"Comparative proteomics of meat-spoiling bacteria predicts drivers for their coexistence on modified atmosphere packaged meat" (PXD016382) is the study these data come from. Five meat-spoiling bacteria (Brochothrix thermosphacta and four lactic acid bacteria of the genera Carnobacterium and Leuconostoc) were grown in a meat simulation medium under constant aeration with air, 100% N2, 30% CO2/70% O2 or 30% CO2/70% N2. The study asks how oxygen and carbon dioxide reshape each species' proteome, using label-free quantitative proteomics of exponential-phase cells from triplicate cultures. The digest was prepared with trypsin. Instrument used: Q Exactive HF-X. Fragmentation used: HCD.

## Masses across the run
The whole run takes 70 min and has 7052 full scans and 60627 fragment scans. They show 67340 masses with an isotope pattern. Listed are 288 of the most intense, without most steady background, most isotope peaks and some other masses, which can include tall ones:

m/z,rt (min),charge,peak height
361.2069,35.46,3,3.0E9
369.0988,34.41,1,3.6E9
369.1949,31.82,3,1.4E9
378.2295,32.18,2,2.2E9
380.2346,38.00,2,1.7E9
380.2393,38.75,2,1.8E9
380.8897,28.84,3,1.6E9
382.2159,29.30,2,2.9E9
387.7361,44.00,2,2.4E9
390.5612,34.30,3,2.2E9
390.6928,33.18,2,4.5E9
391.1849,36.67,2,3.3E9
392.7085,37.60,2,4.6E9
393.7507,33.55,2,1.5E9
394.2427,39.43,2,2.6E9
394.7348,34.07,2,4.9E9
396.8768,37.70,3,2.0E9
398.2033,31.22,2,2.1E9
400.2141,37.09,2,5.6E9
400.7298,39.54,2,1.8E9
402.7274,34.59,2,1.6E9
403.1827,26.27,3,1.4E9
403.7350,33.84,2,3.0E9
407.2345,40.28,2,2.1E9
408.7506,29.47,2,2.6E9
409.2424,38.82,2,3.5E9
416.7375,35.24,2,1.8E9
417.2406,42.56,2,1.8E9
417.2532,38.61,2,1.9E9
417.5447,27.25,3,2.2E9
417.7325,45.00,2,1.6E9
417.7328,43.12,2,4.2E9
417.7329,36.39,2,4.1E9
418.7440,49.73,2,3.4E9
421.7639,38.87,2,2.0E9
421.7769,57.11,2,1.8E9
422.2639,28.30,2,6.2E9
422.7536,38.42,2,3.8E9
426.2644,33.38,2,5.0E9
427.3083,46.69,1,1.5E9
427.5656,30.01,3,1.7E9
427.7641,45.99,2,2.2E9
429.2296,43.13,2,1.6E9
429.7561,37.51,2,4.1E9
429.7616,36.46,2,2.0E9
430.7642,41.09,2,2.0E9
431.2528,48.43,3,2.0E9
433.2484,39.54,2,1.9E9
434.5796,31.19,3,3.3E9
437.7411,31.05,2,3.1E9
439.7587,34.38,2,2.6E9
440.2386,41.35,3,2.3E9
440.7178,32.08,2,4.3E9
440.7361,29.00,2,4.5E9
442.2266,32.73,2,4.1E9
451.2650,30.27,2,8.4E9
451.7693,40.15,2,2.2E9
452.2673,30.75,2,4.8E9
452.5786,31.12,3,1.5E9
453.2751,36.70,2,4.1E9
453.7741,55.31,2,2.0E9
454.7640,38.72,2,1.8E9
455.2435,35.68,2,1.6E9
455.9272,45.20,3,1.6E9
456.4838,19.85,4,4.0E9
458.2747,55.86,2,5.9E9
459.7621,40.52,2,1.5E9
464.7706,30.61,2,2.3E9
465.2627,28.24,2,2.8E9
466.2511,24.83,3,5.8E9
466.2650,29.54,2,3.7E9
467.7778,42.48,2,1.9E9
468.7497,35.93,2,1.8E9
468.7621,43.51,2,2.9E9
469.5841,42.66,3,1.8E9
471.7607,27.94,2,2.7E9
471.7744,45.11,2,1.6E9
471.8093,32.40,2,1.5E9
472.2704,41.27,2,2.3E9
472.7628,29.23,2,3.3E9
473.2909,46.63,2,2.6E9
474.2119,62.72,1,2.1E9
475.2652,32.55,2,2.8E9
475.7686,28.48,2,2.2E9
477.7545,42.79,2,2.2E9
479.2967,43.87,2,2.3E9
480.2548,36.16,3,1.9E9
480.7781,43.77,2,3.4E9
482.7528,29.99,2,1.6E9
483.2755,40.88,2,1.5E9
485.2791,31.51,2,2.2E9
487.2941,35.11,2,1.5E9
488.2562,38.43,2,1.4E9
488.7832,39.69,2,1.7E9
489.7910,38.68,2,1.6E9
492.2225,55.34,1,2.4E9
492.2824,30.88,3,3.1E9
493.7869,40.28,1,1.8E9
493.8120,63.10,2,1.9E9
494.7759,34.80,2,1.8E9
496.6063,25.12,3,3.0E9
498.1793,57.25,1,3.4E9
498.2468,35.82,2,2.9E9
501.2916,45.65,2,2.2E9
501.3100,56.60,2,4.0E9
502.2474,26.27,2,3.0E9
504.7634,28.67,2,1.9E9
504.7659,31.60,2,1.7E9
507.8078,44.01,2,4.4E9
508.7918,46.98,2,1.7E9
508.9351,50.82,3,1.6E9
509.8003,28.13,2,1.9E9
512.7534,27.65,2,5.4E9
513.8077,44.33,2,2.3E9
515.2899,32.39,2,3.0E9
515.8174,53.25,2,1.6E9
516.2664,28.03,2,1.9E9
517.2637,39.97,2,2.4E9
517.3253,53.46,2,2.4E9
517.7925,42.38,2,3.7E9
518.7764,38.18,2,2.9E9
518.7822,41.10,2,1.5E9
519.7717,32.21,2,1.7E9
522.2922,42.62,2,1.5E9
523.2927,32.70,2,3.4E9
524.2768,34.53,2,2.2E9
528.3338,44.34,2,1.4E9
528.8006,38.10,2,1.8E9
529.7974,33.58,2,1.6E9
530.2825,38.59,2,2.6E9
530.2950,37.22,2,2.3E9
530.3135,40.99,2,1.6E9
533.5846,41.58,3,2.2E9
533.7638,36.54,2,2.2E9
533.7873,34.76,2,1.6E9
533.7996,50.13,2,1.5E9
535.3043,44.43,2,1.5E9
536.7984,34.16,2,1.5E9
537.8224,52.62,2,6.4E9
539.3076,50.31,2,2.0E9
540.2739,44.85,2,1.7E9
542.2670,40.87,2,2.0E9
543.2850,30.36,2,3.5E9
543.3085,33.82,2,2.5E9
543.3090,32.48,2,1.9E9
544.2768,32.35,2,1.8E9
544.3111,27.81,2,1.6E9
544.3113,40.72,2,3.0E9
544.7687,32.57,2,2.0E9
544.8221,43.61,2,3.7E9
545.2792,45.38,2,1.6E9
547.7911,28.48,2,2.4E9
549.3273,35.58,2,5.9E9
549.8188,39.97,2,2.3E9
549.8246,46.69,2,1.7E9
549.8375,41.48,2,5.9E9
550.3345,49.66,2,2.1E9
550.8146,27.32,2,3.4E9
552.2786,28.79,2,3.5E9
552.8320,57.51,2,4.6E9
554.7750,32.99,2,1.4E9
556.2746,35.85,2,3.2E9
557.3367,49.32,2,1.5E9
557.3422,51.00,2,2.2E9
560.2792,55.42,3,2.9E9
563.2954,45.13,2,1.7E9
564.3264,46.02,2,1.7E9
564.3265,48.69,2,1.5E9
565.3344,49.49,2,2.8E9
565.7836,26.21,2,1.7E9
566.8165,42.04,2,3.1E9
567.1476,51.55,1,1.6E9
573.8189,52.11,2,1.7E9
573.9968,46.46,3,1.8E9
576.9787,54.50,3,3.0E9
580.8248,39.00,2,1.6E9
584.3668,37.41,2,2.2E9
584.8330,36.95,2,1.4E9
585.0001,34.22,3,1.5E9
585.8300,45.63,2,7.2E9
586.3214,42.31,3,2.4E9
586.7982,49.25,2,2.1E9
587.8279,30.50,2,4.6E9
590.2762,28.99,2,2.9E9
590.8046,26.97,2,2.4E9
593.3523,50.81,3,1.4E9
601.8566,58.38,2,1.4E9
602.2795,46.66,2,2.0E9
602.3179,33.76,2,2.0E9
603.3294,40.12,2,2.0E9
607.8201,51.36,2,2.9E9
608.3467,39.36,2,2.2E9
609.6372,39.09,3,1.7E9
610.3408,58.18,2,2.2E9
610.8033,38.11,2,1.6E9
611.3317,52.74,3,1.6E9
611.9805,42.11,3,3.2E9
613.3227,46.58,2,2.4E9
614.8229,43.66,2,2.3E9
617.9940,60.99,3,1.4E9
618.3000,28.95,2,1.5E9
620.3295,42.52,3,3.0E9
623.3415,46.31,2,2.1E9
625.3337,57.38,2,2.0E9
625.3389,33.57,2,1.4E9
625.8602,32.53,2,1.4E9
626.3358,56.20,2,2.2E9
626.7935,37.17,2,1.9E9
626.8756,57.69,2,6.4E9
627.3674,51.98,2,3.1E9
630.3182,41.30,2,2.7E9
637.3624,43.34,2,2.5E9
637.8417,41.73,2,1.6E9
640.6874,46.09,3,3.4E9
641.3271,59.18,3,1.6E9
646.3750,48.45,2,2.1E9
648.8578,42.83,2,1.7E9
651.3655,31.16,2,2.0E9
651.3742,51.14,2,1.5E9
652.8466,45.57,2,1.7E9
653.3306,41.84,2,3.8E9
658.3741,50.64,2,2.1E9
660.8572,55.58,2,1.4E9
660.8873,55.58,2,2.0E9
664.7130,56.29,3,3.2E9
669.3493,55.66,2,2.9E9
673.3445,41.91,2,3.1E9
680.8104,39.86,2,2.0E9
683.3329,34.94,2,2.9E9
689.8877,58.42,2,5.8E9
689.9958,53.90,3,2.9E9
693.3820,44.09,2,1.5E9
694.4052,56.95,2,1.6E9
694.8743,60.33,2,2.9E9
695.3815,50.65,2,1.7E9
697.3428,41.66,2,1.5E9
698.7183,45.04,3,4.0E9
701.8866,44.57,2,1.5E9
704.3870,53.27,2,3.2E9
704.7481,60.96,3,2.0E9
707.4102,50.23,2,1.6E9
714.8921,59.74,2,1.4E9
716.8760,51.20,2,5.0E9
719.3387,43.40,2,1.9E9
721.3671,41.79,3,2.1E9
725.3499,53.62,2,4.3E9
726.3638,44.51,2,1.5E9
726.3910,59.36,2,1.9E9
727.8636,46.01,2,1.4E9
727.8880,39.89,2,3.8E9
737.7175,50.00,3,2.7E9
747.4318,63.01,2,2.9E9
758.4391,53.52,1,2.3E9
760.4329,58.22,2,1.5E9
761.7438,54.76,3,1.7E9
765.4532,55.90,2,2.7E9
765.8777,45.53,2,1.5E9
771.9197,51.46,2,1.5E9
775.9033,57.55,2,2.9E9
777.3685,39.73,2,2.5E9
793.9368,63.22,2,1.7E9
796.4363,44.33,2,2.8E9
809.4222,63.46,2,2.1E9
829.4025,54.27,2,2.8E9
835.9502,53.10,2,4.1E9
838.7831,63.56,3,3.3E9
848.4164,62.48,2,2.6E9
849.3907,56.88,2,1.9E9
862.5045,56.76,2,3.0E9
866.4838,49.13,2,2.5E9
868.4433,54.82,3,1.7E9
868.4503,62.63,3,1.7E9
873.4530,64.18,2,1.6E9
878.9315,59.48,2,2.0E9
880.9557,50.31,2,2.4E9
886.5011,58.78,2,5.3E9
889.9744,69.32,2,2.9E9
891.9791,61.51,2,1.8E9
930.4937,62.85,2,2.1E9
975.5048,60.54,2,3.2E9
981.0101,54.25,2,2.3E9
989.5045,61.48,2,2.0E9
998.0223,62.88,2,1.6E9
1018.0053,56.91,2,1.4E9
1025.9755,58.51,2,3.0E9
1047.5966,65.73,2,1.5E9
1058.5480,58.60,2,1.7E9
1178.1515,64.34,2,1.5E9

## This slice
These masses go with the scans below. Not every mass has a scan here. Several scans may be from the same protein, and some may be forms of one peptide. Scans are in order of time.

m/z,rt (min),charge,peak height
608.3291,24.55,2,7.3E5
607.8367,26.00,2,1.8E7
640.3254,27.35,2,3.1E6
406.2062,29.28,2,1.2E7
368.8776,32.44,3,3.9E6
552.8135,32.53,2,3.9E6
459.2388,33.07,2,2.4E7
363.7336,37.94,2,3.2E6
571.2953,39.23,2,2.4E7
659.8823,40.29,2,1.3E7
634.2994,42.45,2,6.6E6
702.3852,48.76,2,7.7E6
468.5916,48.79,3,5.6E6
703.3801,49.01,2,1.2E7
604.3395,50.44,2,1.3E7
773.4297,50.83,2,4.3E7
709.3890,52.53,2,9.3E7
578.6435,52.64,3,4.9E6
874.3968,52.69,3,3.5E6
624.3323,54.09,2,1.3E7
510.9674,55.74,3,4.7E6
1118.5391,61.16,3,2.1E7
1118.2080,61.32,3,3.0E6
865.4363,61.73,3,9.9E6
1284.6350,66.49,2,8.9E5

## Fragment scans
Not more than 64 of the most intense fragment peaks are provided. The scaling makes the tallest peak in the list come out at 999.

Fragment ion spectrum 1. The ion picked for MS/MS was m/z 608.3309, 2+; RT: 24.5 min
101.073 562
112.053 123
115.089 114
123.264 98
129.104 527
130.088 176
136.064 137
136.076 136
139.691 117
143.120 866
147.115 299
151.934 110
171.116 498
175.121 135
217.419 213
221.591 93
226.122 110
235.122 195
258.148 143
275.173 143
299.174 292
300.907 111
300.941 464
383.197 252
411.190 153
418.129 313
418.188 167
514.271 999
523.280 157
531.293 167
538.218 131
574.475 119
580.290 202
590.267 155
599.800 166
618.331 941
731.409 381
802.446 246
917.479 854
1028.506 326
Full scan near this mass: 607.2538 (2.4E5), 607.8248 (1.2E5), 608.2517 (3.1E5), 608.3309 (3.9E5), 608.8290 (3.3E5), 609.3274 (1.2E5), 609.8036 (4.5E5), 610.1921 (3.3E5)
Peak labels:
m/z 101.073: imm(Q)
m/z 129.104: y_1-H2O
m/z 130.088: y_1-NH3
m/z 143.120: a_2
m/z 147.115: y_1
m/z 171.116: b_2
m/z 258.148: y_2-NH3
m/z 275.173: y_2
m/z 299.174: b_3
m/z 514.271: y_4-NH3
m/z 523.280: y_9 2+
m/z 531.293: y_4
m/z 599.800: parent-NH3 2+
m/z 618.331: y_5
m/z 731.409: y_6
m/z 802.446: y_7
m/z 917.479: y_8
m/z 1028.506: y_9-NH3
Proposed peptides:
1) AVQN(deam)AISQQQK (90%)

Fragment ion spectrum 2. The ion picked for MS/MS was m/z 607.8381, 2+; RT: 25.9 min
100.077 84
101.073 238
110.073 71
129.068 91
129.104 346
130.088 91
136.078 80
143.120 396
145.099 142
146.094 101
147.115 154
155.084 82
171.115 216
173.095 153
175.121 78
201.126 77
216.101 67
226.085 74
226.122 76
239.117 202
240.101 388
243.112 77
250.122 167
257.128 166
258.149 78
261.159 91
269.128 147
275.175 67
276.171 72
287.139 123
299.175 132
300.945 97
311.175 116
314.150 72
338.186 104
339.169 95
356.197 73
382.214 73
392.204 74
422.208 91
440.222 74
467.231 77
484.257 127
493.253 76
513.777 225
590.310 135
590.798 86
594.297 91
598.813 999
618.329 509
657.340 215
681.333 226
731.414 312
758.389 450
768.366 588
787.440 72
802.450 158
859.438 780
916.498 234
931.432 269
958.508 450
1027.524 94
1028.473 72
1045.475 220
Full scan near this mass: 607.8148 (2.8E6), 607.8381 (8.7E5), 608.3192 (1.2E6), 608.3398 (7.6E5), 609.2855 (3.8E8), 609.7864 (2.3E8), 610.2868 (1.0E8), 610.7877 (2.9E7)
Compared with scan 1, this peptide measures about 0.99 Da lighter. Shared peaks include that scan's b_2, b_3, y_1, y_2, y_5, y_6 and y_7. Moved by the same mass: scan 1's y_8 to 916.498.
Peak labels:
m/z 101.073: imm(Q)
m/z 129.104: y_1-H2O
m/z 130.088: y_1-NH3
m/z 143.120: a_2
m/z 147.115: y_1
m/z 171.115: b_2
m/z 258.149: y_2-NH3
m/z 275.175: y_2
m/z 299.175: b_3
m/z 314.150: internal-QNA
m/z 467.231: b_5-NH3
m/z 484.257: b_5
m/z 513.777: y_9-H2O 2+
m/z 618.329: y_5
m/z 731.414: y_6
m/z 802.450: y_7
m/z 916.498: y_8
m/z 1027.524: y_9-NH3
Proposed peptides:
1) AVQNAISQQQK (99%)

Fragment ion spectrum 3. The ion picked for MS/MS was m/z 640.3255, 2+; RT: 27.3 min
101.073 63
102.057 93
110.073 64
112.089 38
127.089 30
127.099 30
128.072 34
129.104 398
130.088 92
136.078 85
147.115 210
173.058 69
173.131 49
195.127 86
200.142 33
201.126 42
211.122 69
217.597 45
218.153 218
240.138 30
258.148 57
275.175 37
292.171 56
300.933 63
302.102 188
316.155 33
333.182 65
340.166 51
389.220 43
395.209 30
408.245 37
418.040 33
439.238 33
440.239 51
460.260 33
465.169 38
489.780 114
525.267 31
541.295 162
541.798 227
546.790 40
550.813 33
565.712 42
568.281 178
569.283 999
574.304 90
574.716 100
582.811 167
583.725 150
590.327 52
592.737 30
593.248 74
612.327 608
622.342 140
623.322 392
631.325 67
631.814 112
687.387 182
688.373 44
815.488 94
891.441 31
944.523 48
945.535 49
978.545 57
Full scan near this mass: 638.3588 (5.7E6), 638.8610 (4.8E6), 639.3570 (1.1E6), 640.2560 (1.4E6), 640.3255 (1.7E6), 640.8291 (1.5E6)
Peak labels:
m/z 101.073: imm(Q)
m/z 102.057: imm(E)
m/z 129.104: y_1-H2O
m/z 130.088: y_1-NH3
m/z 136.078: imm(Y)
m/z 147.115: y_1
m/z 173.058: b_2
m/z 258.148: y_2-NH3
m/z 275.175: y_2
m/z 302.102: b_3
m/z 389.220: y_3
m/z 408.245: y_7 2+
m/z 460.260: y_4
m/z 465.169: b_4
m/z 489.780: y_8 2+
m/z 574.304: y_5
m/z 582.811: y_10 2+
m/z 631.325: parent-H2O 2+
m/z 631.814: parent-NH3 2+
m/z 687.387: y_6
m/z 815.488: y_7
m/z 891.441: b_8
m/z 978.545: y_8
Proposed peptides:
1) DGEYKLNANQK (99%)

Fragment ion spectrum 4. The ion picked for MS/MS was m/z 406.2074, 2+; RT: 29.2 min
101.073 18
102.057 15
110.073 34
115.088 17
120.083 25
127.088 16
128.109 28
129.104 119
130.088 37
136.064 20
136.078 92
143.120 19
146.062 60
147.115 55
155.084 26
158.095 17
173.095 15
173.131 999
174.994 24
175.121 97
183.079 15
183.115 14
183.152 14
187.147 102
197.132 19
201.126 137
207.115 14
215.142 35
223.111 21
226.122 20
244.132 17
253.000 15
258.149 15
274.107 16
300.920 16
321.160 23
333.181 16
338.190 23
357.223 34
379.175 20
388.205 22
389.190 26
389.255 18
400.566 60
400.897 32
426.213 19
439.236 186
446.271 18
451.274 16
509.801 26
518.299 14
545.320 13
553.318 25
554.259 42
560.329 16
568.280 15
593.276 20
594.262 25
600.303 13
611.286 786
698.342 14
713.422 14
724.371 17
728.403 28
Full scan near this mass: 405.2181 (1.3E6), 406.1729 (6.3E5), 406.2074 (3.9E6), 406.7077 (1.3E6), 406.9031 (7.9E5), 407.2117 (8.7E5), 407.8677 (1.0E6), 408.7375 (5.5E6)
Peak labels:
m/z 136.078: imm(Y)
m/z 158.095: y_1-NH3
m/z 173.131: a_2
m/z 175.121: y_1
m/z 183.115: b_2-H2O
m/z 201.126: b_2
m/z 258.149: b_3
m/z 274.107: internal-GDT
m/z 321.160: y_2-NH3
m/z 338.190: y_2
m/z 439.236: y_3
m/z 554.259: y_4
m/z 593.276: y_5-H2O
m/z 594.262: y_5-NH3
m/z 611.286: y_5
m/z 724.371: y_6
Proposed peptides:
1) SLGDTYR (99%)

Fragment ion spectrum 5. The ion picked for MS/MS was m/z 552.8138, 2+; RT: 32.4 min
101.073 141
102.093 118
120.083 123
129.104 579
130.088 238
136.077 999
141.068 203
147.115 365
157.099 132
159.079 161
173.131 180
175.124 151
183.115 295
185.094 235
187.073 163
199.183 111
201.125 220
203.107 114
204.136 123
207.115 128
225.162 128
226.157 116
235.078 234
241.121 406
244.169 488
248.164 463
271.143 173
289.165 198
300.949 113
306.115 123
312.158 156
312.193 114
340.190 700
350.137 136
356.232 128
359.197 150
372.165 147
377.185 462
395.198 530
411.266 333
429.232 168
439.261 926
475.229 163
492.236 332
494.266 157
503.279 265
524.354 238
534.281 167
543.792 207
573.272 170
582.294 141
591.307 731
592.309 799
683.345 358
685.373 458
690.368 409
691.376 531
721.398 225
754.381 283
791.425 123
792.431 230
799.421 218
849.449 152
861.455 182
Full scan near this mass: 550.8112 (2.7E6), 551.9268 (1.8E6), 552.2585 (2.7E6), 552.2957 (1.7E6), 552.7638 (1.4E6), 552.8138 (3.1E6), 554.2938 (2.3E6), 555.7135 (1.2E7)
Peak labels:
m/z 129.104: a_2
m/z 130.088: y_1-NH3
m/z 136.077: imm(Y)
m/z 147.115: y_1
m/z 157.099: b_2
m/z 226.157: y_2-H2O
m/z 244.169: y_2
m/z 271.143: b_3
m/z 350.137: internal-DYA
m/z 356.232: internal-NIK
m/z 503.279: y_9 2+
m/z 721.398: y_6
m/z 861.455: b_8
Proposed peptides:
1) VGNIKDYAPK (99%)

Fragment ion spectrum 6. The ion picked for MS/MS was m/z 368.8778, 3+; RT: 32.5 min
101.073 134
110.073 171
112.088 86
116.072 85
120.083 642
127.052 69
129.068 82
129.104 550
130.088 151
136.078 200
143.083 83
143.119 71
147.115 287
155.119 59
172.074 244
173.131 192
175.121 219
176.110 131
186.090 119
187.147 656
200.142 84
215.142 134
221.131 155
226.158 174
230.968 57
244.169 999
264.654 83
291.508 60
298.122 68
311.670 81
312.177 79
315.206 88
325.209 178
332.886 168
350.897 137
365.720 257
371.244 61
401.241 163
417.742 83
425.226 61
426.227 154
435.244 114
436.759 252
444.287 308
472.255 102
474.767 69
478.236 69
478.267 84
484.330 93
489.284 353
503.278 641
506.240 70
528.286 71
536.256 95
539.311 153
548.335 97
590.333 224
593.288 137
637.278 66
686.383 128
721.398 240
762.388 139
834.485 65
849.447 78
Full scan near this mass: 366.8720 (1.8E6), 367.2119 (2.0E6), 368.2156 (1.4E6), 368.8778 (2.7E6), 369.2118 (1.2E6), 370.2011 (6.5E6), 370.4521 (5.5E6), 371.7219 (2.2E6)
The same neutral mass as scan 5, in a different charge state and at about the same time. Recurring here: scan 5's y_1, y_2, y_6 and y_9 2+.
Peak labels:
m/z 129.104: a_2
m/z 130.088: y_1-NH3
m/z 136.078: imm(Y)
m/z 147.115: y_1
m/z 226.158: y_2-H2O
m/z 244.169: y_2
m/z 315.206: y_3
m/z 417.742: y_7 2+
m/z 474.767: y_8 2+
m/z 478.236: internal-KDYA
m/z 478.267: y_4
m/z 503.278: y_9 2+
m/z 721.398: y_6
m/z 834.485: y_7
Proposed peptides:
1) VGNIKDYAPK (99%)
Probable second peptide in the scan: AGQYFINHR/3 at m/z 369.20, with b_2 129.068, y_1 175.121, y_3 426.227, y_4 539.311, y_5 686.383, y_6 849.447

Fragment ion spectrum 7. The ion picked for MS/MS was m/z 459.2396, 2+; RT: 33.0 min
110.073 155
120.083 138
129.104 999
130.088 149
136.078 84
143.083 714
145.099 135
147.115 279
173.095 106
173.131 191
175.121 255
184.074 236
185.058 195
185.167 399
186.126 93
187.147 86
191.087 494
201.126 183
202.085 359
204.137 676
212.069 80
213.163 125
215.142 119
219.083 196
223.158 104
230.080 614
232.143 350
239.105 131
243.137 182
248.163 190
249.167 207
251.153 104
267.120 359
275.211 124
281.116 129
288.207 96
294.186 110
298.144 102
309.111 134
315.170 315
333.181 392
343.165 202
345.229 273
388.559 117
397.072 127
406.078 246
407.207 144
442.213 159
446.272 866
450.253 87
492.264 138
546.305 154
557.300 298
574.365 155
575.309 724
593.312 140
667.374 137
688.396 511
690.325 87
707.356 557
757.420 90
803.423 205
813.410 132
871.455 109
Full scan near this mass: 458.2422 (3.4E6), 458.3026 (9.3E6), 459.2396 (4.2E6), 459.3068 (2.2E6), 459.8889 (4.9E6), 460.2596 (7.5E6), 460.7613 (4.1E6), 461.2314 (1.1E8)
Peak labels:
m/z 129.104: y_1-H2O
m/z 130.088: y_1-NH3
m/z 147.115: y_1
m/z 186.126: y_2-H2O
m/z 202.085: a_2
m/z 204.137: y_2
m/z 212.069: b_2-H2O
m/z 230.080: b_2
m/z 315.170: a_3
m/z 333.181: y_3
m/z 343.165: b_3
m/z 557.300: y_5-H2O
m/z 575.309: y_5
m/z 688.396: y_6
m/z 803.423: y_7
Proposed peptides:
1) NDLEIEGK (99%)

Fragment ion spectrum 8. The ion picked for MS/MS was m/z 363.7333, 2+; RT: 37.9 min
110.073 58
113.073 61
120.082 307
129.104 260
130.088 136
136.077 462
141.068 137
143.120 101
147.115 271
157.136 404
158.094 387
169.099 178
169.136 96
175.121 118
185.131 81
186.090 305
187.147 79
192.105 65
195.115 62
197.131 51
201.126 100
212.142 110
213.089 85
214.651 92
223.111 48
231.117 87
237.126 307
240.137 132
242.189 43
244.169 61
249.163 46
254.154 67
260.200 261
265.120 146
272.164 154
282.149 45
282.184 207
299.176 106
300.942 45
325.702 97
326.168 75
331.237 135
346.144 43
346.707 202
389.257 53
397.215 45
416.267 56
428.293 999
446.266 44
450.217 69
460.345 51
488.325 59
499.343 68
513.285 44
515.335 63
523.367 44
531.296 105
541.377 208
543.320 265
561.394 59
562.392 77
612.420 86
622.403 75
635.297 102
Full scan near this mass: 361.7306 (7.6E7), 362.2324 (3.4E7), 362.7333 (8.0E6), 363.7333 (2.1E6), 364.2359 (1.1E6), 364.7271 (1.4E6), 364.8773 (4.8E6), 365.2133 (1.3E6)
Peak labels:
m/z 129.104: y_1-H2O
m/z 130.088: y_1-NH3
m/z 147.115: y_1
m/z 158.094: a_2
m/z 186.090: b_2
m/z 214.651: y_4 2+
m/z 242.189: y_2-H2O
m/z 260.200: y_2
m/z 282.149: b_3-NH3
m/z 282.184: internal-ALP
m/z 299.176: b_3
m/z 331.237: y_3
m/z 428.293: y_4
m/z 541.377: y_5
m/z 612.420: y_6
Proposed peptides:
1) NALPALK (99%)

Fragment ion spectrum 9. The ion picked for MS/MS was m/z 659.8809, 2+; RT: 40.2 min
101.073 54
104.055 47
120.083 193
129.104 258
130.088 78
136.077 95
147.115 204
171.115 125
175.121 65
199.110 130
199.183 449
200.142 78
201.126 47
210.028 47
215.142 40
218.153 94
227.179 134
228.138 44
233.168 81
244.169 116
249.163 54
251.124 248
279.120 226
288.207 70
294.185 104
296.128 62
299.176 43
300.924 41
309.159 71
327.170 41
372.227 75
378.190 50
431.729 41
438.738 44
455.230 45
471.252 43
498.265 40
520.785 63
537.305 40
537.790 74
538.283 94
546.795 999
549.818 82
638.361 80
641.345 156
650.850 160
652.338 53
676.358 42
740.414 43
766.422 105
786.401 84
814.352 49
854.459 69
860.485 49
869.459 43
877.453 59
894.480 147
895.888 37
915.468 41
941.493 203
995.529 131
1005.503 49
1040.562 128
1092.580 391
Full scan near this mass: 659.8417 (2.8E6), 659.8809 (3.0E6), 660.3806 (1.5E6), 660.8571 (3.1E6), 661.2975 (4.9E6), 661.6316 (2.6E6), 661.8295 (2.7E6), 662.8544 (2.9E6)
Peak labels:
m/z 101.073: imm(Q)
m/z 120.083: imm(F)
m/z 129.104: y_1-H2O
m/z 130.088: y_1-NH3
m/z 147.115: y_1
m/z 171.115: internal-PT-CO
m/z 199.110: internal-PT
m/z 199.183: a_2
m/z 227.179: b_2
m/z 294.185: y_2
m/z 309.159: internal-PTQ-H2O
m/z 327.170: internal-PTQ
m/z 438.738: y_8-H2O 2+
m/z 455.230: internal-PTQQ
m/z 498.265: y_9 2+
m/z 537.305: y_5
m/z 537.790: y_10-H2O 2+
m/z 538.283: y_10-NH3 2+
m/z 546.795: y_10 2+
m/z 638.361: y_6
m/z 766.422: y_7
m/z 877.453: y_8-NH3
m/z 894.480: y_8
m/z 995.529: y_9
m/z 1092.580: y_10
Proposed peptides:
1) IIPTQQTTAAFK (99%)

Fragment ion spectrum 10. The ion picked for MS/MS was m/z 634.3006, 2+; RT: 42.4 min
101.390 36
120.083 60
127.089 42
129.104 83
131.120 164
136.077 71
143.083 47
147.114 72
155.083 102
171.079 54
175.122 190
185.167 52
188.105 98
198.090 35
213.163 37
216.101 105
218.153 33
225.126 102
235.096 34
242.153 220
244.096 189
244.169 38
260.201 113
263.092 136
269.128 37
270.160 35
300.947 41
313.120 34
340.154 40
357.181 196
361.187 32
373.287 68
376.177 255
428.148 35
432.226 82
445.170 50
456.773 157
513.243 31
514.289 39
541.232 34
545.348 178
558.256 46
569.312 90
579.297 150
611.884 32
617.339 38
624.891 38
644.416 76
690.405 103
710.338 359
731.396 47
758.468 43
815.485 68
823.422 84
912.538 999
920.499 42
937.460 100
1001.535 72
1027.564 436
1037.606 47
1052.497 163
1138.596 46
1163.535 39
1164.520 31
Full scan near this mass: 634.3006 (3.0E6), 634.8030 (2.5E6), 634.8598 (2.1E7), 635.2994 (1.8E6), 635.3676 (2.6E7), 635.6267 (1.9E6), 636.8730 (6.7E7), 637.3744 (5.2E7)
Peak labels:
m/z 120.083: imm(F)
m/z 175.122: y_1
m/z 188.105: a_2
m/z 198.090: b_2-H2O
m/z 216.101: b_2
m/z 313.120: b_3-H2O
m/z 361.187: y_3
m/z 428.148: b_4-NH3
m/z 432.226: y_4
m/z 445.170: b_4
m/z 541.232: b_5-NH3
m/z 558.256: b_5
m/z 579.297: y_5
m/z 710.338: y_6
m/z 823.422: y_7
m/z 937.460: y_8
m/z 1052.497: y_9
Proposed peptides:
1) NTDNIMFAGER (99%)

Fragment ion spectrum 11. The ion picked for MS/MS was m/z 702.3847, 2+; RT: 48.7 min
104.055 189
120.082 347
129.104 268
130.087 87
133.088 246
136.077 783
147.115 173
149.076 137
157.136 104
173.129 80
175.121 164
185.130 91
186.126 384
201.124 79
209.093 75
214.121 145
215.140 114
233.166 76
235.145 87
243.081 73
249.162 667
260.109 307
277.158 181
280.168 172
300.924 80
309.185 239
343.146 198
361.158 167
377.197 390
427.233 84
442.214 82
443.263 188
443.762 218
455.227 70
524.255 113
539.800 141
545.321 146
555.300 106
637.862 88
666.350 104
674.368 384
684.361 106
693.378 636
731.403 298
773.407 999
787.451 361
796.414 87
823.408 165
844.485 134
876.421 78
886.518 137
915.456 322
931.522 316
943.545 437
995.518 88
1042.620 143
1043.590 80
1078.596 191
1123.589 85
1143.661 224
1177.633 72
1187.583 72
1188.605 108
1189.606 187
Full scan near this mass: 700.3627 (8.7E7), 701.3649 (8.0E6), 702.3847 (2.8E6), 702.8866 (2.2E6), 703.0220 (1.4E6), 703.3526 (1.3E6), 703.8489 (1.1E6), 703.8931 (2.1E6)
Peak labels:
m/z 120.082: imm(F)
m/z 175.121: y_1
m/z 209.093: b_2-H2O
m/z 539.800: y_8 2+
m/z 545.321: y_4
m/z 637.862: y_10 2+
m/z 693.378: parent-H2O 2+
m/z 731.403: y_5
m/z 844.485: y_6
m/z 931.522: y_7
m/z 1078.596: y_8
Proposed peptides:
1) EPVFSLWQNKR (99%)
Probable second peptide in the scan: MQTVGVIGTGNIGR/2 at m/z 701.89, with b_2 260.109, b_3 361.158, y_7 674.368, y_8 787.451, y_9 886.518, y_10 943.545, y_12 1143.661

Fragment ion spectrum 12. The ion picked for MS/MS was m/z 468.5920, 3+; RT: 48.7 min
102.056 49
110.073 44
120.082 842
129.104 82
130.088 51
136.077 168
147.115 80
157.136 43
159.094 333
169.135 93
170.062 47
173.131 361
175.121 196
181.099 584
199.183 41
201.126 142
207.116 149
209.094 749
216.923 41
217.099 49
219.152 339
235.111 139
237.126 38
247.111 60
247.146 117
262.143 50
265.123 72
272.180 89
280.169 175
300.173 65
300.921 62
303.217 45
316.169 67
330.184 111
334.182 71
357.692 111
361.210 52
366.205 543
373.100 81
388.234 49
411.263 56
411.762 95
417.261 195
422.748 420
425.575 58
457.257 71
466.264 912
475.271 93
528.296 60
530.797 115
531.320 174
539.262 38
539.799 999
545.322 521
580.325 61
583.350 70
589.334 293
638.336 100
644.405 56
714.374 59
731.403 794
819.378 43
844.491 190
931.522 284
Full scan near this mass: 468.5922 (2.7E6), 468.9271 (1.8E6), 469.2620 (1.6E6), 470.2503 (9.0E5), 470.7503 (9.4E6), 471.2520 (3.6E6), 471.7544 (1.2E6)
Same neutral mass as scan 11, in a different charge state and at about the same time. Recurring here: scan 11's y_1, y_4, y_5, y_6, y_7 and y_8 2+.
Peak labels:
m/z 102.056: a_1
m/z 120.082: imm(F)
m/z 159.094: imm(W)
m/z 173.131: internal-SL-CO
m/z 175.121: y_1
m/z 201.126: internal-SL
m/z 207.116: internal-FS-CO
m/z 209.094: b_2-H2O
m/z 217.099: internal-FS-H2O
m/z 219.152: internal-VF-CO
m/z 235.111: internal-FS
m/z 247.146: internal-VF
m/z 272.180: internal-LW-CO
m/z 300.173: internal-LW
m/z 303.217: y_2
m/z 316.169: internal-VFS-H2O
m/z 334.182: internal-VFS
m/z 357.692: y_5-NH3 2+
m/z 366.205: y_5 2+
m/z 417.261: y_3
m/z 422.748: y_6 2+
m/z 425.575: y_10 3+
m/z 457.257: y_7-H2O 2+
m/z 466.264: y_7 2+
m/z 528.296: y_4-NH3
m/z 530.797: y_8-H2O 2+
m/z 539.799: y_8 2+
m/z 545.322: y_4
m/z 580.325: y_9-H2O 2+
m/z 589.334: y_9 2+
m/z 714.374: y_5-NH3
m/z 731.403: y_5
m/z 844.491: y_6
m/z 931.522: y_7
Proposed peptides:
1) EPVFSLWQNKR (99%)

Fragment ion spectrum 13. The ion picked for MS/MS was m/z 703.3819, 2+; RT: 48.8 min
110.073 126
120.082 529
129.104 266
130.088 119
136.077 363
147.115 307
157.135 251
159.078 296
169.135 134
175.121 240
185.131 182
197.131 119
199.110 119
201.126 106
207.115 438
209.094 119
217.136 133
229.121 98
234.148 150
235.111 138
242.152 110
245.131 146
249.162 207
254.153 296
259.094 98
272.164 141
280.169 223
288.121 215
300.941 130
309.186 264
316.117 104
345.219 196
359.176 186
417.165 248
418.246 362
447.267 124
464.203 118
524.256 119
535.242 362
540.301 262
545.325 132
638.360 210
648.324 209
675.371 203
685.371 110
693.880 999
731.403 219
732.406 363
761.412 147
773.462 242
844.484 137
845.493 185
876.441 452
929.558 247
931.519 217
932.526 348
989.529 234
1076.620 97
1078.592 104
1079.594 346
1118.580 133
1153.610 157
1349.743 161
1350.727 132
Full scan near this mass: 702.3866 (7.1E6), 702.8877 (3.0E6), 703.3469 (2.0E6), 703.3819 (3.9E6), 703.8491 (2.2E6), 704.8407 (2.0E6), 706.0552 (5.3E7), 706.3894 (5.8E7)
Peak labels:
m/z 120.082: imm(F)
m/z 175.121: y_1
m/z 199.110: a_2
m/z 209.094: b_2-H2O
m/z 545.325: y_4
m/z 731.403: y_5
m/z 732.406: y_5 isotope
m/z 844.484: y_6
m/z 845.493: y_6 isotope
m/z 931.519: y_7
m/z 932.526: y_7 isotope
m/z 1078.592: y_8
m/z 1079.594: y_8 isotope
Proposed peptides:
1) EPVFSLWQNKR with an M+2 precursor (85%)

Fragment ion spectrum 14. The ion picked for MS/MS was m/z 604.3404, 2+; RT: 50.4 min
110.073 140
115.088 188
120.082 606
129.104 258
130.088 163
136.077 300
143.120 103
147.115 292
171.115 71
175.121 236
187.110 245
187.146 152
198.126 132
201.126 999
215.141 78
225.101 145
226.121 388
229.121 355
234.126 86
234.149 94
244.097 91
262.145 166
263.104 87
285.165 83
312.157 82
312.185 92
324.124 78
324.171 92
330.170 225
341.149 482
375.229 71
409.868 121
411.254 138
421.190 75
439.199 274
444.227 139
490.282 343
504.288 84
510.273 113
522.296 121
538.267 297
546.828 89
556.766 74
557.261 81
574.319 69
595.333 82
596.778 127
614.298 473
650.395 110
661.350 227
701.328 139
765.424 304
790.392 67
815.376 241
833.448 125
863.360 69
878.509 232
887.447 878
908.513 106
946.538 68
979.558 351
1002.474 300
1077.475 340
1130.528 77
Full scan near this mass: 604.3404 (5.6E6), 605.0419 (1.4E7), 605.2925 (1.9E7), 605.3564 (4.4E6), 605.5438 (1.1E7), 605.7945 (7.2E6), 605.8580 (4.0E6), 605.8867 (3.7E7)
Peak labels:
m/z 120.082: imm(F)
m/z 129.104: y_1-H2O
m/z 130.088: y_1-NH3
m/z 147.115: y_1
m/z 201.126: a_2
m/z 229.121: b_2
m/z 262.145: y_2
m/z 312.157: b_3-H2O
m/z 330.170: b_3
m/z 375.229: y_3
m/z 490.282: y_8 2+
m/z 504.288: y_4-H2O
m/z 522.296: y_4
m/z 546.828: y_9 2+
m/z 595.333: parent-H2O 2+
m/z 650.395: y_5
m/z 765.424: y_6
m/z 833.448: b_7
m/z 878.509: y_7
m/z 946.538: b_8
m/z 979.558: y_8
Proposed peptides:
1) DLTIDKFIDK (99%)
Probable second peptide in the scan: DVSHVYNFDIPQDPESYVHR/4 at m/z 605.04, with y_1 175.121, y_3 411.254, b_4 439.199, b_5 538.267, y_4 574.319, y_5 661.350, y_6 790.392, b_7 815.376, y_7 887.447, y_8 1002.474, b_9 1077.475

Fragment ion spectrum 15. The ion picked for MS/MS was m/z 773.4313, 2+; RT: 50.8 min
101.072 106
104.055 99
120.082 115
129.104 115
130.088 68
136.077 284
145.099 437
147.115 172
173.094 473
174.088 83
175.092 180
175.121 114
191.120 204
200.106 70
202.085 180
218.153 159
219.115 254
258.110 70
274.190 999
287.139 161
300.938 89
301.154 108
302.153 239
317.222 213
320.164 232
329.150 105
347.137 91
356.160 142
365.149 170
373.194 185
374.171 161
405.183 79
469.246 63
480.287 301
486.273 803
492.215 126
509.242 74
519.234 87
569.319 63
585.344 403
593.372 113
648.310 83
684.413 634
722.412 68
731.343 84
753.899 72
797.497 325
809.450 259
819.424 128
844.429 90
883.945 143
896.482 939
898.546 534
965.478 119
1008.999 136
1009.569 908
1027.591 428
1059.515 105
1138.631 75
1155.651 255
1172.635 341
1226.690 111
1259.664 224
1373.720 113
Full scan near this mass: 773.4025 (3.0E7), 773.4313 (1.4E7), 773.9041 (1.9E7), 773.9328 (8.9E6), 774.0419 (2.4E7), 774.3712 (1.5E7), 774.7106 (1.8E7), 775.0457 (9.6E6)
Peak labels:
m/z 101.072: imm(Q)
m/z 120.082: imm(F)
m/z 175.121: y_1
m/z 191.120: a_2
m/z 200.106: internal-AQ
m/z 219.115: b_2
m/z 258.110: internal-QE
m/z 274.190: y_2
m/z 301.154: internal-TAQ
m/z 302.153: b_3-H2O
m/z 320.164: b_3
m/z 329.150: internal-AQE
m/z 373.194: b_4-H2O
m/z 469.246: y_4-NH3
m/z 486.273: y_4
m/z 569.319: y_10-H2O 2+
m/z 585.344: y_5
m/z 648.310: b_6
m/z 684.413: y_6
m/z 731.343: b_7-H2O
m/z 797.497: y_7
m/z 844.429: b_8-H2O
m/z 898.546: y_8
m/z 1027.591: y_9
m/z 1138.631: y_10-NH3
m/z 1155.651: y_10
m/z 1226.690: y_11
Proposed peptides:
1) AFTAQETIVVPDVR (90%)
Probable second peptide in the scan: TANSYLSSEIYGLK/2 at m/z 773.40, with y_1 147.115, b_2 173.094, b_3 287.139, y_3 317.222, b_4 374.171, y_4 480.287, y_5 593.372, y_6 722.412, y_7 809.450, y_8 896.482, y_9 1009.569, y_10 1172.635, y_11 1259.664, y_12 1373.720

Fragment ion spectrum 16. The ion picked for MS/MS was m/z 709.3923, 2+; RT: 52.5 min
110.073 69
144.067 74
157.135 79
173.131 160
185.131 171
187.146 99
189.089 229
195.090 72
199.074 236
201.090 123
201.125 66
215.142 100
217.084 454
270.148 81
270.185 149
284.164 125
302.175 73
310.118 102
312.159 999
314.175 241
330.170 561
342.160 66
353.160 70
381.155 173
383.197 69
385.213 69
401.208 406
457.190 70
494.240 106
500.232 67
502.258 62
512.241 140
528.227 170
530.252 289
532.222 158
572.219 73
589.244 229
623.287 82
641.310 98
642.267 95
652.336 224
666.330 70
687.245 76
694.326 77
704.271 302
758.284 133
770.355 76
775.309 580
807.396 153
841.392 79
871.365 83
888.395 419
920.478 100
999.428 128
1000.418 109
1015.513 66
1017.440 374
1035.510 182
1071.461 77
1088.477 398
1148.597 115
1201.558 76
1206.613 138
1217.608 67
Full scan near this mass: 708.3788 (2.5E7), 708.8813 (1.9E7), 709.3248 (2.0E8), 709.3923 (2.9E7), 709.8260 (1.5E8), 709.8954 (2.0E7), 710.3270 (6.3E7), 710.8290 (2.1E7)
Peak labels:
m/z 270.185: b_3
m/z 807.396: y_7
m/z 920.478: y_8
m/z 1035.510: y_9
m/z 1148.597: y_10
Proposed peptides:
1) IGVLDIDSTEISR (80%)
2) IGVLDIDSTELSR (5%)

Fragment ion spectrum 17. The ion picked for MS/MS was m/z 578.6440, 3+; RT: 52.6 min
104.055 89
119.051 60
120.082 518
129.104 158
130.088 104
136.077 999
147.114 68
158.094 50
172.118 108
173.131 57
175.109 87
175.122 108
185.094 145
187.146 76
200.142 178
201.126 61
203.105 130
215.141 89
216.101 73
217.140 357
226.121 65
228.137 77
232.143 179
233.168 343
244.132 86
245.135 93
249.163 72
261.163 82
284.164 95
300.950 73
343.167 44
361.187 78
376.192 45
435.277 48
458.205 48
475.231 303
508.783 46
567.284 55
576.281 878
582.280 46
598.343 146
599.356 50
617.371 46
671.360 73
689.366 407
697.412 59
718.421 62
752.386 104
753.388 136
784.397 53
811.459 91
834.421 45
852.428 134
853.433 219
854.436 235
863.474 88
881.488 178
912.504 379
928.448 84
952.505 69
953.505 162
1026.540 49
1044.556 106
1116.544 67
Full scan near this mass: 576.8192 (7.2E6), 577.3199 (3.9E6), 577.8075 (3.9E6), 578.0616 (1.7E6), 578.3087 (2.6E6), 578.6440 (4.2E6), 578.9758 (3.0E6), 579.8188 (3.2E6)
Peak labels:
m/z 120.082: imm(F)
m/z 136.077: imm(Y)
m/z 158.094: y_1-NH3
m/z 175.122: y_1
m/z 187.146: internal-LT-CO
m/z 215.141: internal-LT
m/z 216.101: internal-TN
m/z 232.143: y_2
m/z 233.168: a_2
m/z 244.132: b_4-NH3 2+
m/z 261.163: b_2
m/z 361.187: y_3
m/z 376.192: b_3
m/z 458.205: y_4-NH3
m/z 475.231: y_4
m/z 576.281: y_5
m/z 599.356: b_5-H2O
m/z 617.371: b_5
m/z 671.360: y_6-H2O
m/z 689.366: y_6
m/z 718.421: b_6
m/z 834.421: y_7-H2O
m/z 852.428: y_7
m/z 853.433: y_7 isotope
m/z 854.436: y_7 2nd isotope
m/z 863.474: b_7-H2O
m/z 881.488: b_7
m/z 1026.540: b_8-H2O
m/z 1044.556: b_8
m/z 1116.544: y_9
Proposed peptides:
1) FIDKLTYYLTNEGR with an M+1 precursor (99%)

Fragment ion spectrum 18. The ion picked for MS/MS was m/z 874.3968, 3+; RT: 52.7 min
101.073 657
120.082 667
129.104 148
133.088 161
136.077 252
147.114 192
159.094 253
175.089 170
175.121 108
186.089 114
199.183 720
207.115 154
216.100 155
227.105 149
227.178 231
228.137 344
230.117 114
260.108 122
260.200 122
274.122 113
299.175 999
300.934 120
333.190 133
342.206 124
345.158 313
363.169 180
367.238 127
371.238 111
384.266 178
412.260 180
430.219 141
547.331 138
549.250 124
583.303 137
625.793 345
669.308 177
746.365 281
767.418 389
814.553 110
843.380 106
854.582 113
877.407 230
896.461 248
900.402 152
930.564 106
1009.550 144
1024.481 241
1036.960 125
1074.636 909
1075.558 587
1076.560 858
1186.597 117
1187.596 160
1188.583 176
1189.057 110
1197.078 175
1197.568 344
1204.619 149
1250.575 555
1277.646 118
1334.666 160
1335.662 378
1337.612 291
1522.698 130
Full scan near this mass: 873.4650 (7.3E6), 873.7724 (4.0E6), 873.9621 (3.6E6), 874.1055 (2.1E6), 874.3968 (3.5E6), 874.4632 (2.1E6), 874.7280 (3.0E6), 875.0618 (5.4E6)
Peak labels:
m/z 101.073: imm(Q)
m/z 120.082: imm(F)
m/z 129.104: y_1-H2O
m/z 136.077: imm(Y)
m/z 147.114: y_1
m/z 159.094: imm(W)
m/z 207.115: a_2
m/z 345.158: b_3-H2O
m/z 363.169: b_3
m/z 549.250: b_4
m/z 583.303: y_5
m/z 625.793: y_10 2+
m/z 669.308: y_11 2+
m/z 746.365: y_6
m/z 843.380: y_14 2+
m/z 877.407: y_7
m/z 900.402: y_15 2+
m/z 1024.481: y_8
m/z 1036.960: y_17 2+
m/z 1250.575: y_10
m/z 1337.612: y_11
m/z 1522.698: y_13
Proposed peptides:
1) FSQWSWNYGQSPEFMYNNHAK (99%)

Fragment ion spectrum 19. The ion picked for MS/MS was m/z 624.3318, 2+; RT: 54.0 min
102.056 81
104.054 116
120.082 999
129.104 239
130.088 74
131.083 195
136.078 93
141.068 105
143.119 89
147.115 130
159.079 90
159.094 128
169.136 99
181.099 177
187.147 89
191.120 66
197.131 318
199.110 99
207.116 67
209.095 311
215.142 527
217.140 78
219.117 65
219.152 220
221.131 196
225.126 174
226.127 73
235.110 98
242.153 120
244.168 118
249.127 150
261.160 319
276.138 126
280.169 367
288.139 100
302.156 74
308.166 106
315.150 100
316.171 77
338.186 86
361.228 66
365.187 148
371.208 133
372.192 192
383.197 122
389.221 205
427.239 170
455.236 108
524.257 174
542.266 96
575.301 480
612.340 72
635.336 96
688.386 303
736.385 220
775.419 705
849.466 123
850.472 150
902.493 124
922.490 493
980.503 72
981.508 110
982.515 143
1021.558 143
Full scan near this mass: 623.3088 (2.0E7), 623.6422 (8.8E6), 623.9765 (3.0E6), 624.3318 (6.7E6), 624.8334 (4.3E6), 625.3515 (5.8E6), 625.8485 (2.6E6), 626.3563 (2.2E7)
Compared with scan 12, the neutral mass is about 156.11 Da lighter. Shifted by that mass: that scan's y_2 to 147.115 (y_1 here), y_3 to 261.160 (y_2 here), y_4 to 389.221 (y_3 here), y_5 to 575.301 (y_4 here), y_6 to 688.386 (y_5 here).
Peak labels:
m/z 102.056: a_1
m/z 120.082: imm(F)
m/z 129.104: y_1-H2O
m/z 130.088: y_1-NH3
m/z 147.115: y_1
m/z 159.094: imm(W)
m/z 169.136: internal-PV-CO
m/z 197.131: internal-PV
m/z 199.110: a_2
m/z 207.116: internal-FS-CO
m/z 209.095: b_2-H2O
m/z 235.110: internal-FS
m/z 261.160: y_2
m/z 308.166: b_3-H2O
m/z 315.150: internal-WQ
m/z 371.208: y_3-H2O
m/z 372.192: y_3-NH3
m/z 389.221: y_3
m/z 455.236: b_4-H2O
m/z 542.266: b_5-H2O
m/z 575.301: y_4
m/z 688.386: y_5
m/z 775.419: y_6
m/z 922.490: y_7
m/z 1021.558: y_8
Proposed peptides:
1) EPVFSLWQNK (99%)

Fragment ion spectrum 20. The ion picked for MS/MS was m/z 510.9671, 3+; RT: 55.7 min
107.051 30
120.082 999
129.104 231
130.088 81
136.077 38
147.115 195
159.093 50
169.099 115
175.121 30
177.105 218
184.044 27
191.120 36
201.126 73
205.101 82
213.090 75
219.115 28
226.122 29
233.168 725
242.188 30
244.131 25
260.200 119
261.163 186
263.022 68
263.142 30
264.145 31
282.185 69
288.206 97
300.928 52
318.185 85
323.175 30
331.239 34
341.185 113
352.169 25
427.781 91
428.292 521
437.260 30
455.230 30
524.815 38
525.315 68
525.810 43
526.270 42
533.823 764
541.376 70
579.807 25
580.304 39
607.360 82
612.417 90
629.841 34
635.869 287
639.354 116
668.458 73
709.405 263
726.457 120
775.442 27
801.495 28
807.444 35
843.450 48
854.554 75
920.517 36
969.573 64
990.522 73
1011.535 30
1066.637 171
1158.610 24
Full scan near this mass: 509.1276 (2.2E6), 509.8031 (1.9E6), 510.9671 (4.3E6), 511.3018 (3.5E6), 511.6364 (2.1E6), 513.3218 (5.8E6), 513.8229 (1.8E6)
Compared with scan 8, this peptide measures about 804.43 Da heavier. Shared peaks include that scan's y_1, y_2, y_3, y_4, y_5 and y_6. Moved by the same mass: that scan's b_2 to 990.522 (b_9 here).
Peak labels:
m/z 120.082: imm(F)
m/z 129.104: y_1-H2O
m/z 130.088: y_1-NH3
m/z 147.115: y_1
m/z 169.099: internal-PA
m/z 177.105: internal-FG-CO
m/z 205.101: internal-FG
m/z 213.090: internal-PD
m/z 233.168: a_2
m/z 242.188: y_2-H2O
m/z 244.131: internal-DK
m/z 260.200: y_2
m/z 261.163: b_2
m/z 282.185: internal-ALP
m/z 318.185: b_3
m/z 331.239: y_3
m/z 341.185: internal-PDK
m/z 352.169: internal-FGF
m/z 427.781: y_8 2+
m/z 428.292: y_4
m/z 455.230: internal-PDKN
m/z 524.815: y_10-H2O 2+
m/z 525.315: y_10-NH3 2+
m/z 526.270: internal-PDKNA
m/z 533.823: y_10 2+
m/z 541.376: y_5
m/z 607.360: y_11 2+
m/z 612.417: y_6
m/z 635.869: y_12 2+
m/z 639.354: internal-PDKNAL
m/z 709.405: y_13 2+
m/z 726.457: y_7
m/z 854.554: y_8
m/z 969.573: y_9
m/z 990.522: b_9
m/z 1066.637: y_10
Proposed peptides:
1) LFGFPDKNALPALK (99%)

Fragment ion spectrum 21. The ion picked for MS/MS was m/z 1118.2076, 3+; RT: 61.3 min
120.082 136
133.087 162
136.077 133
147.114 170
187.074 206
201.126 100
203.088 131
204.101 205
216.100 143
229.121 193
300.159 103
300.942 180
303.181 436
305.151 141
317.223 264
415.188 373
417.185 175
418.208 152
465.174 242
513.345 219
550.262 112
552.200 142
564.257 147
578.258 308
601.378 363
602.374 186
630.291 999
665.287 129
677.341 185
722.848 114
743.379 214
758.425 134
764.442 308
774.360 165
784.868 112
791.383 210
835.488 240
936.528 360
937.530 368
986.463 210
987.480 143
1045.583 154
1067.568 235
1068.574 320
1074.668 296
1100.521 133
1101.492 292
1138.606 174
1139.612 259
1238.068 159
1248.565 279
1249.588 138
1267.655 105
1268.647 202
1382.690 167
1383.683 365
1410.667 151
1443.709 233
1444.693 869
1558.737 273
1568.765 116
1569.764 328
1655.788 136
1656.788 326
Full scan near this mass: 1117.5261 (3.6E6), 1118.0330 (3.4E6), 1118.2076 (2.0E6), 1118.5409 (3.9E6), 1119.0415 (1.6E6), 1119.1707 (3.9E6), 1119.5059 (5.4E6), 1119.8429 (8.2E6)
Peak labels:
m/z 120.082: imm(F)
m/z 136.077: imm(Y)
m/z 187.074: y_2-NH3
m/z 204.101: y_2
m/z 305.151: y_3
m/z 415.188: b_4
m/z 1410.667: y_12-H2O
Proposed peptides:
1) NKDGQYFGSITNNELLETFFQKDEVETNA with an M+1 precursor (15%)
2) N(deam)KDGQYFGSITNNELLETFFQKDEVETNA (5%)
3) NKDGQYFGSITNN(deam)ELLETFFQKDEVETNA (5%)
4) NKDGQYFGSITN(deam)NELLETFFQKDEVETNA (5%)

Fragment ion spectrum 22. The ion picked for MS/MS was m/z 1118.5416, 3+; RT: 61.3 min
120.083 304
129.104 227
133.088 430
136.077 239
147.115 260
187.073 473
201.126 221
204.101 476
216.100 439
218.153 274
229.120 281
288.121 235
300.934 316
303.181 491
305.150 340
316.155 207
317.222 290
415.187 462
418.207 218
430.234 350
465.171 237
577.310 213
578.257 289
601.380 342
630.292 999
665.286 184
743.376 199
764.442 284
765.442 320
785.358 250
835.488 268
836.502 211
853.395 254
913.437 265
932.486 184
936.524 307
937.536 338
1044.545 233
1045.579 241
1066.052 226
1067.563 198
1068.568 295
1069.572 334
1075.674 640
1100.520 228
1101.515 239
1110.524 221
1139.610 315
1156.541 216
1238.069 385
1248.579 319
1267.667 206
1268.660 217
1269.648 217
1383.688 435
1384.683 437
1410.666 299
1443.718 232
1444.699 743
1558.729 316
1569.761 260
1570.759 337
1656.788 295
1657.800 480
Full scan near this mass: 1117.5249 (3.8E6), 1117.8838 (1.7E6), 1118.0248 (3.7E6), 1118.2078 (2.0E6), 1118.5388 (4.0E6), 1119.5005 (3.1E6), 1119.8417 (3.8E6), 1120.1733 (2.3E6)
Peak labels:
m/z 120.083: imm(F)
m/z 136.077: imm(Y)
m/z 187.073: y_2-NH3
m/z 204.101: y_2
m/z 288.121: y_3-NH3
m/z 305.150: y_3
m/z 785.358: b_14 2+
m/z 853.395: b_7
m/z 1110.524: b_10
m/z 1410.666: b_24 2+
Proposed peptides:
1) NKDGQYFGSITN(deam)NELLETFFQKDEVETNA with an M+1 precursor (40%)
2) NKDGQYFGSITNN(deam)ELLETFFQKDEVETNA with an M+1 precursor (35%)

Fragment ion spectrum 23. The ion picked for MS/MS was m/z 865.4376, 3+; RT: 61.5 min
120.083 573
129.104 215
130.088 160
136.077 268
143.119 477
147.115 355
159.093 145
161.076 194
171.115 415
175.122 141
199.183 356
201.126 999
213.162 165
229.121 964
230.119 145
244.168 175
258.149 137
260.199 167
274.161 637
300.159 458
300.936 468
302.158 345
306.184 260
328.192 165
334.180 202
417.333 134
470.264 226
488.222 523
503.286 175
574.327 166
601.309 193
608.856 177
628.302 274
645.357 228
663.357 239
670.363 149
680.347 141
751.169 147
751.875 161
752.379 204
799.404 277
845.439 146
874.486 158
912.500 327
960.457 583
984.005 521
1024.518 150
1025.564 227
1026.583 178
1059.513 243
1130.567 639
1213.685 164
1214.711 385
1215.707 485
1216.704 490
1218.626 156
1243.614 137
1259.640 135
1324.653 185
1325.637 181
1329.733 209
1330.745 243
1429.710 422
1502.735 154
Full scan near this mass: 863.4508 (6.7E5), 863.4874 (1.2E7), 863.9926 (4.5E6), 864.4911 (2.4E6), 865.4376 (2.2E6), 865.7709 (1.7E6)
Peak labels:
m/z 120.083: imm(F)
m/z 129.104: y_1-H2O
m/z 130.088: y_1-NH3
m/z 136.077: imm(Y)
m/z 147.115: y_1
m/z 258.149: y_2-NH3
m/z 670.363: y_5
m/z 799.404: y_6
m/z 912.500: y_7
m/z 1025.564: y_8
m/z 1325.637: b_12
Proposed peptides:
1) NKDGQYFGSITNNELLETFFQK with an M+1 precursor (85%)

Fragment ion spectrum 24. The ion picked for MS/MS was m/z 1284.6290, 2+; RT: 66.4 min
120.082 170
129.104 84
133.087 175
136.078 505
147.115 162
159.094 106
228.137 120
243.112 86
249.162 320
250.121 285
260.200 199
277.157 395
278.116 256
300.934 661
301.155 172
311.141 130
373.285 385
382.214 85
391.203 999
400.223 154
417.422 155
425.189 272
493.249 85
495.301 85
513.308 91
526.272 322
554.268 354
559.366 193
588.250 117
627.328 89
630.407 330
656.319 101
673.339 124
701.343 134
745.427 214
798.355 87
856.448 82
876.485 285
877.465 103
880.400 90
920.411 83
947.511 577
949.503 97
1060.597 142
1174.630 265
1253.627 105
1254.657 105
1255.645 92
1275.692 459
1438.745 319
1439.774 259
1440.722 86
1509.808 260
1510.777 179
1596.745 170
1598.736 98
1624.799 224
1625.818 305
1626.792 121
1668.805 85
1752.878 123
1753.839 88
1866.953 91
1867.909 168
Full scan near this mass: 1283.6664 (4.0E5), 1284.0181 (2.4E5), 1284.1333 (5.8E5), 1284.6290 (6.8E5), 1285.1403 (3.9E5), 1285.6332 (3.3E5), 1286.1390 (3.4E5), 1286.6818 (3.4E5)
Peak labels:
m/z 120.082: imm(F)
m/z 129.104: y_1-H2O
m/z 136.078: imm(Y)
m/z 147.115: y_1
m/z 159.094: imm(W)
m/z 228.137: internal-IN
m/z 249.162: a_2
m/z 250.121: internal-NY-CO
m/z 260.200: y_2
m/z 277.157: b_2
m/z 278.116: internal-NY
m/z 311.141: internal-YF
m/z 373.285: y_3
m/z 391.203: b_3
m/z 400.223: internal-TNIA
m/z 425.189: internal-NYF
m/z 526.272: a_4
m/z 554.268: b_4
m/z 559.366: y_4
m/z 630.407: y_5
m/z 673.339: a_5
m/z 701.343: b_5
m/z 745.427: y_6
m/z 798.355: b_6-H2O
m/z 876.485: y_7
m/z 947.511: y_8
m/z 1060.597: y_9
m/z 1174.630: y_10
m/z 1275.692: y_11
m/z 1438.745: y_12
m/z 1509.808: y_13
m/z 1624.799: y_14
m/z 1752.878: y_15
m/z 1867.909: y_16
Proposed peptides:
1) YINYFN(deam)QDAYTNIAMDAWLLK (65%)
2) YINYFNQDAYTNIAMDAWLLK with an M+1 precursor (15%)
3) YINYFNQ(deam)DAYTNIAMDAWLLK (10%)

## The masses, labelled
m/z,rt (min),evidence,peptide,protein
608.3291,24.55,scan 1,AVQN(deam)AISQQQK,Exodeoxyribonuclease V subunit gamma (A0ABS7V2L2)
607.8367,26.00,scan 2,AVQNAISQQQK,Exodeoxyribonuclease V subunit gamma (A0ABS7V2L2)
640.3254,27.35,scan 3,DGEYKLNANQK,lipoate--protein ligase (A0AB35G0B3)
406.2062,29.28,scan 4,SLGDTYR,Exodeoxyribonuclease V subunit gamma (A0ABS7V2L2)
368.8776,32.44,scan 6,VGNIKDYAPK,lipoate--protein ligase (A0AB35G0B3)
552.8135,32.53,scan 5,VGNIKDYAPK,lipoate--protein ligase (A0AB35G0B3)
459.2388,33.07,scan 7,NDLEIEGK,lipoate--protein ligase (A0AB35G0B3)
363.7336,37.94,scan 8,NALPALK,Exodeoxyribonuclease V subunit gamma (A0ABS7V2L2)
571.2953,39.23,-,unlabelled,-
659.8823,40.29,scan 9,IIPTQQTTAAFK,Exodeoxyribonuclease V subunit gamma (A0ABS7V2L2)
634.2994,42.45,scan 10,NTDNIMFAGER,Exodeoxyribonuclease V subunit gamma (A0ABS7V2L2)
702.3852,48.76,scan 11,EPVFSLWQNKR,lipoate--protein ligase (A0AB35G0B3)
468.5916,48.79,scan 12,EPVFSLWQNKR,lipoate--protein ligase (A0AB35G0B3)
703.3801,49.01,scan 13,EPVFSLWQNKR with an M+2 precursor,lipoate--protein ligase (A0AB35G0B3)
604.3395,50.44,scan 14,DLTIDKFIDK,lipoate--protein ligase (A0AB35G0B3)
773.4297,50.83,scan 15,AFTAQETIVVPDVR,GAF domain-containing protein (A0AB35G0C5)
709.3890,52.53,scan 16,IGVLDIDSTEISR (I or L uncertain),GAF domain-containing protein (A0AB35G0C5)
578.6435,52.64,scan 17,FIDKLTYYLTNEGR with an M+1 precursor,lipoate--protein ligase (A0AB35G0B3)
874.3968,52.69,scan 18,FSQWSWNYGQSPEFMYNNHAK,lipoate--protein ligase (A0AB35G0B3)
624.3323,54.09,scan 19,EPVFSLWQNK,lipoate--protein ligase (A0AB35G0B3)
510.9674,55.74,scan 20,LFGFPDKNALPALK,Exodeoxyribonuclease V subunit gamma (A0ABS7V2L2)
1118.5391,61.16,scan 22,NKDGQYFGSITN(deam)NELLETFFQKDEVETNA with an M+1 precursor (only a guess),"lipoate--protein ligase (A0AB35G0B3), if the peptide is right"
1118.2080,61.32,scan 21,NKDGQYFGSITNNELLETFFQKDEVETNA with an M+1 precursor (only a guess),"lipoate--protein ligase (A0AB35G0B3), if the peptide is right"
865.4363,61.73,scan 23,NKDGQYFGSITNNELLETFFQK with an M+1 precursor,lipoate--protein ligase (A0AB35G0B3)
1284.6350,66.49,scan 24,YINYFN(deam)QDAYTNIAMDAWLLK (uncertain),lipoate--protein ligase (A0AB35G0B3)

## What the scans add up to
- Scans 1, 2, 4, 8, 9, 10 and 20: 6 peptides of Exodeoxyribonuclease V subunit gamma (KIJ07_04115, A0ABS7V2L2). These scans cover residues 748-770, 931-944, 1107-1117 and 1146-1152 of its 1178 residues.
- Scans 3, 5, 6, 7, 11, 12, 13, 14, 17, 18, 19, 23 and 24: 10 peptides of lipoate--protein ligase (KII88_07225, A0AB35G0B3). These scans cover residues 3-23, 29-39, 122-129, 181-221, 232-252 and 308-329 of its 336 residues. Scans 21 and 22 may belong here too.
- Scans 15 and 16: 2 peptides of GAF domain-containing protein (KII88_07085, A0AB35G0C5). These scans cover residues 85-98 and 126-138 of its 161 residues.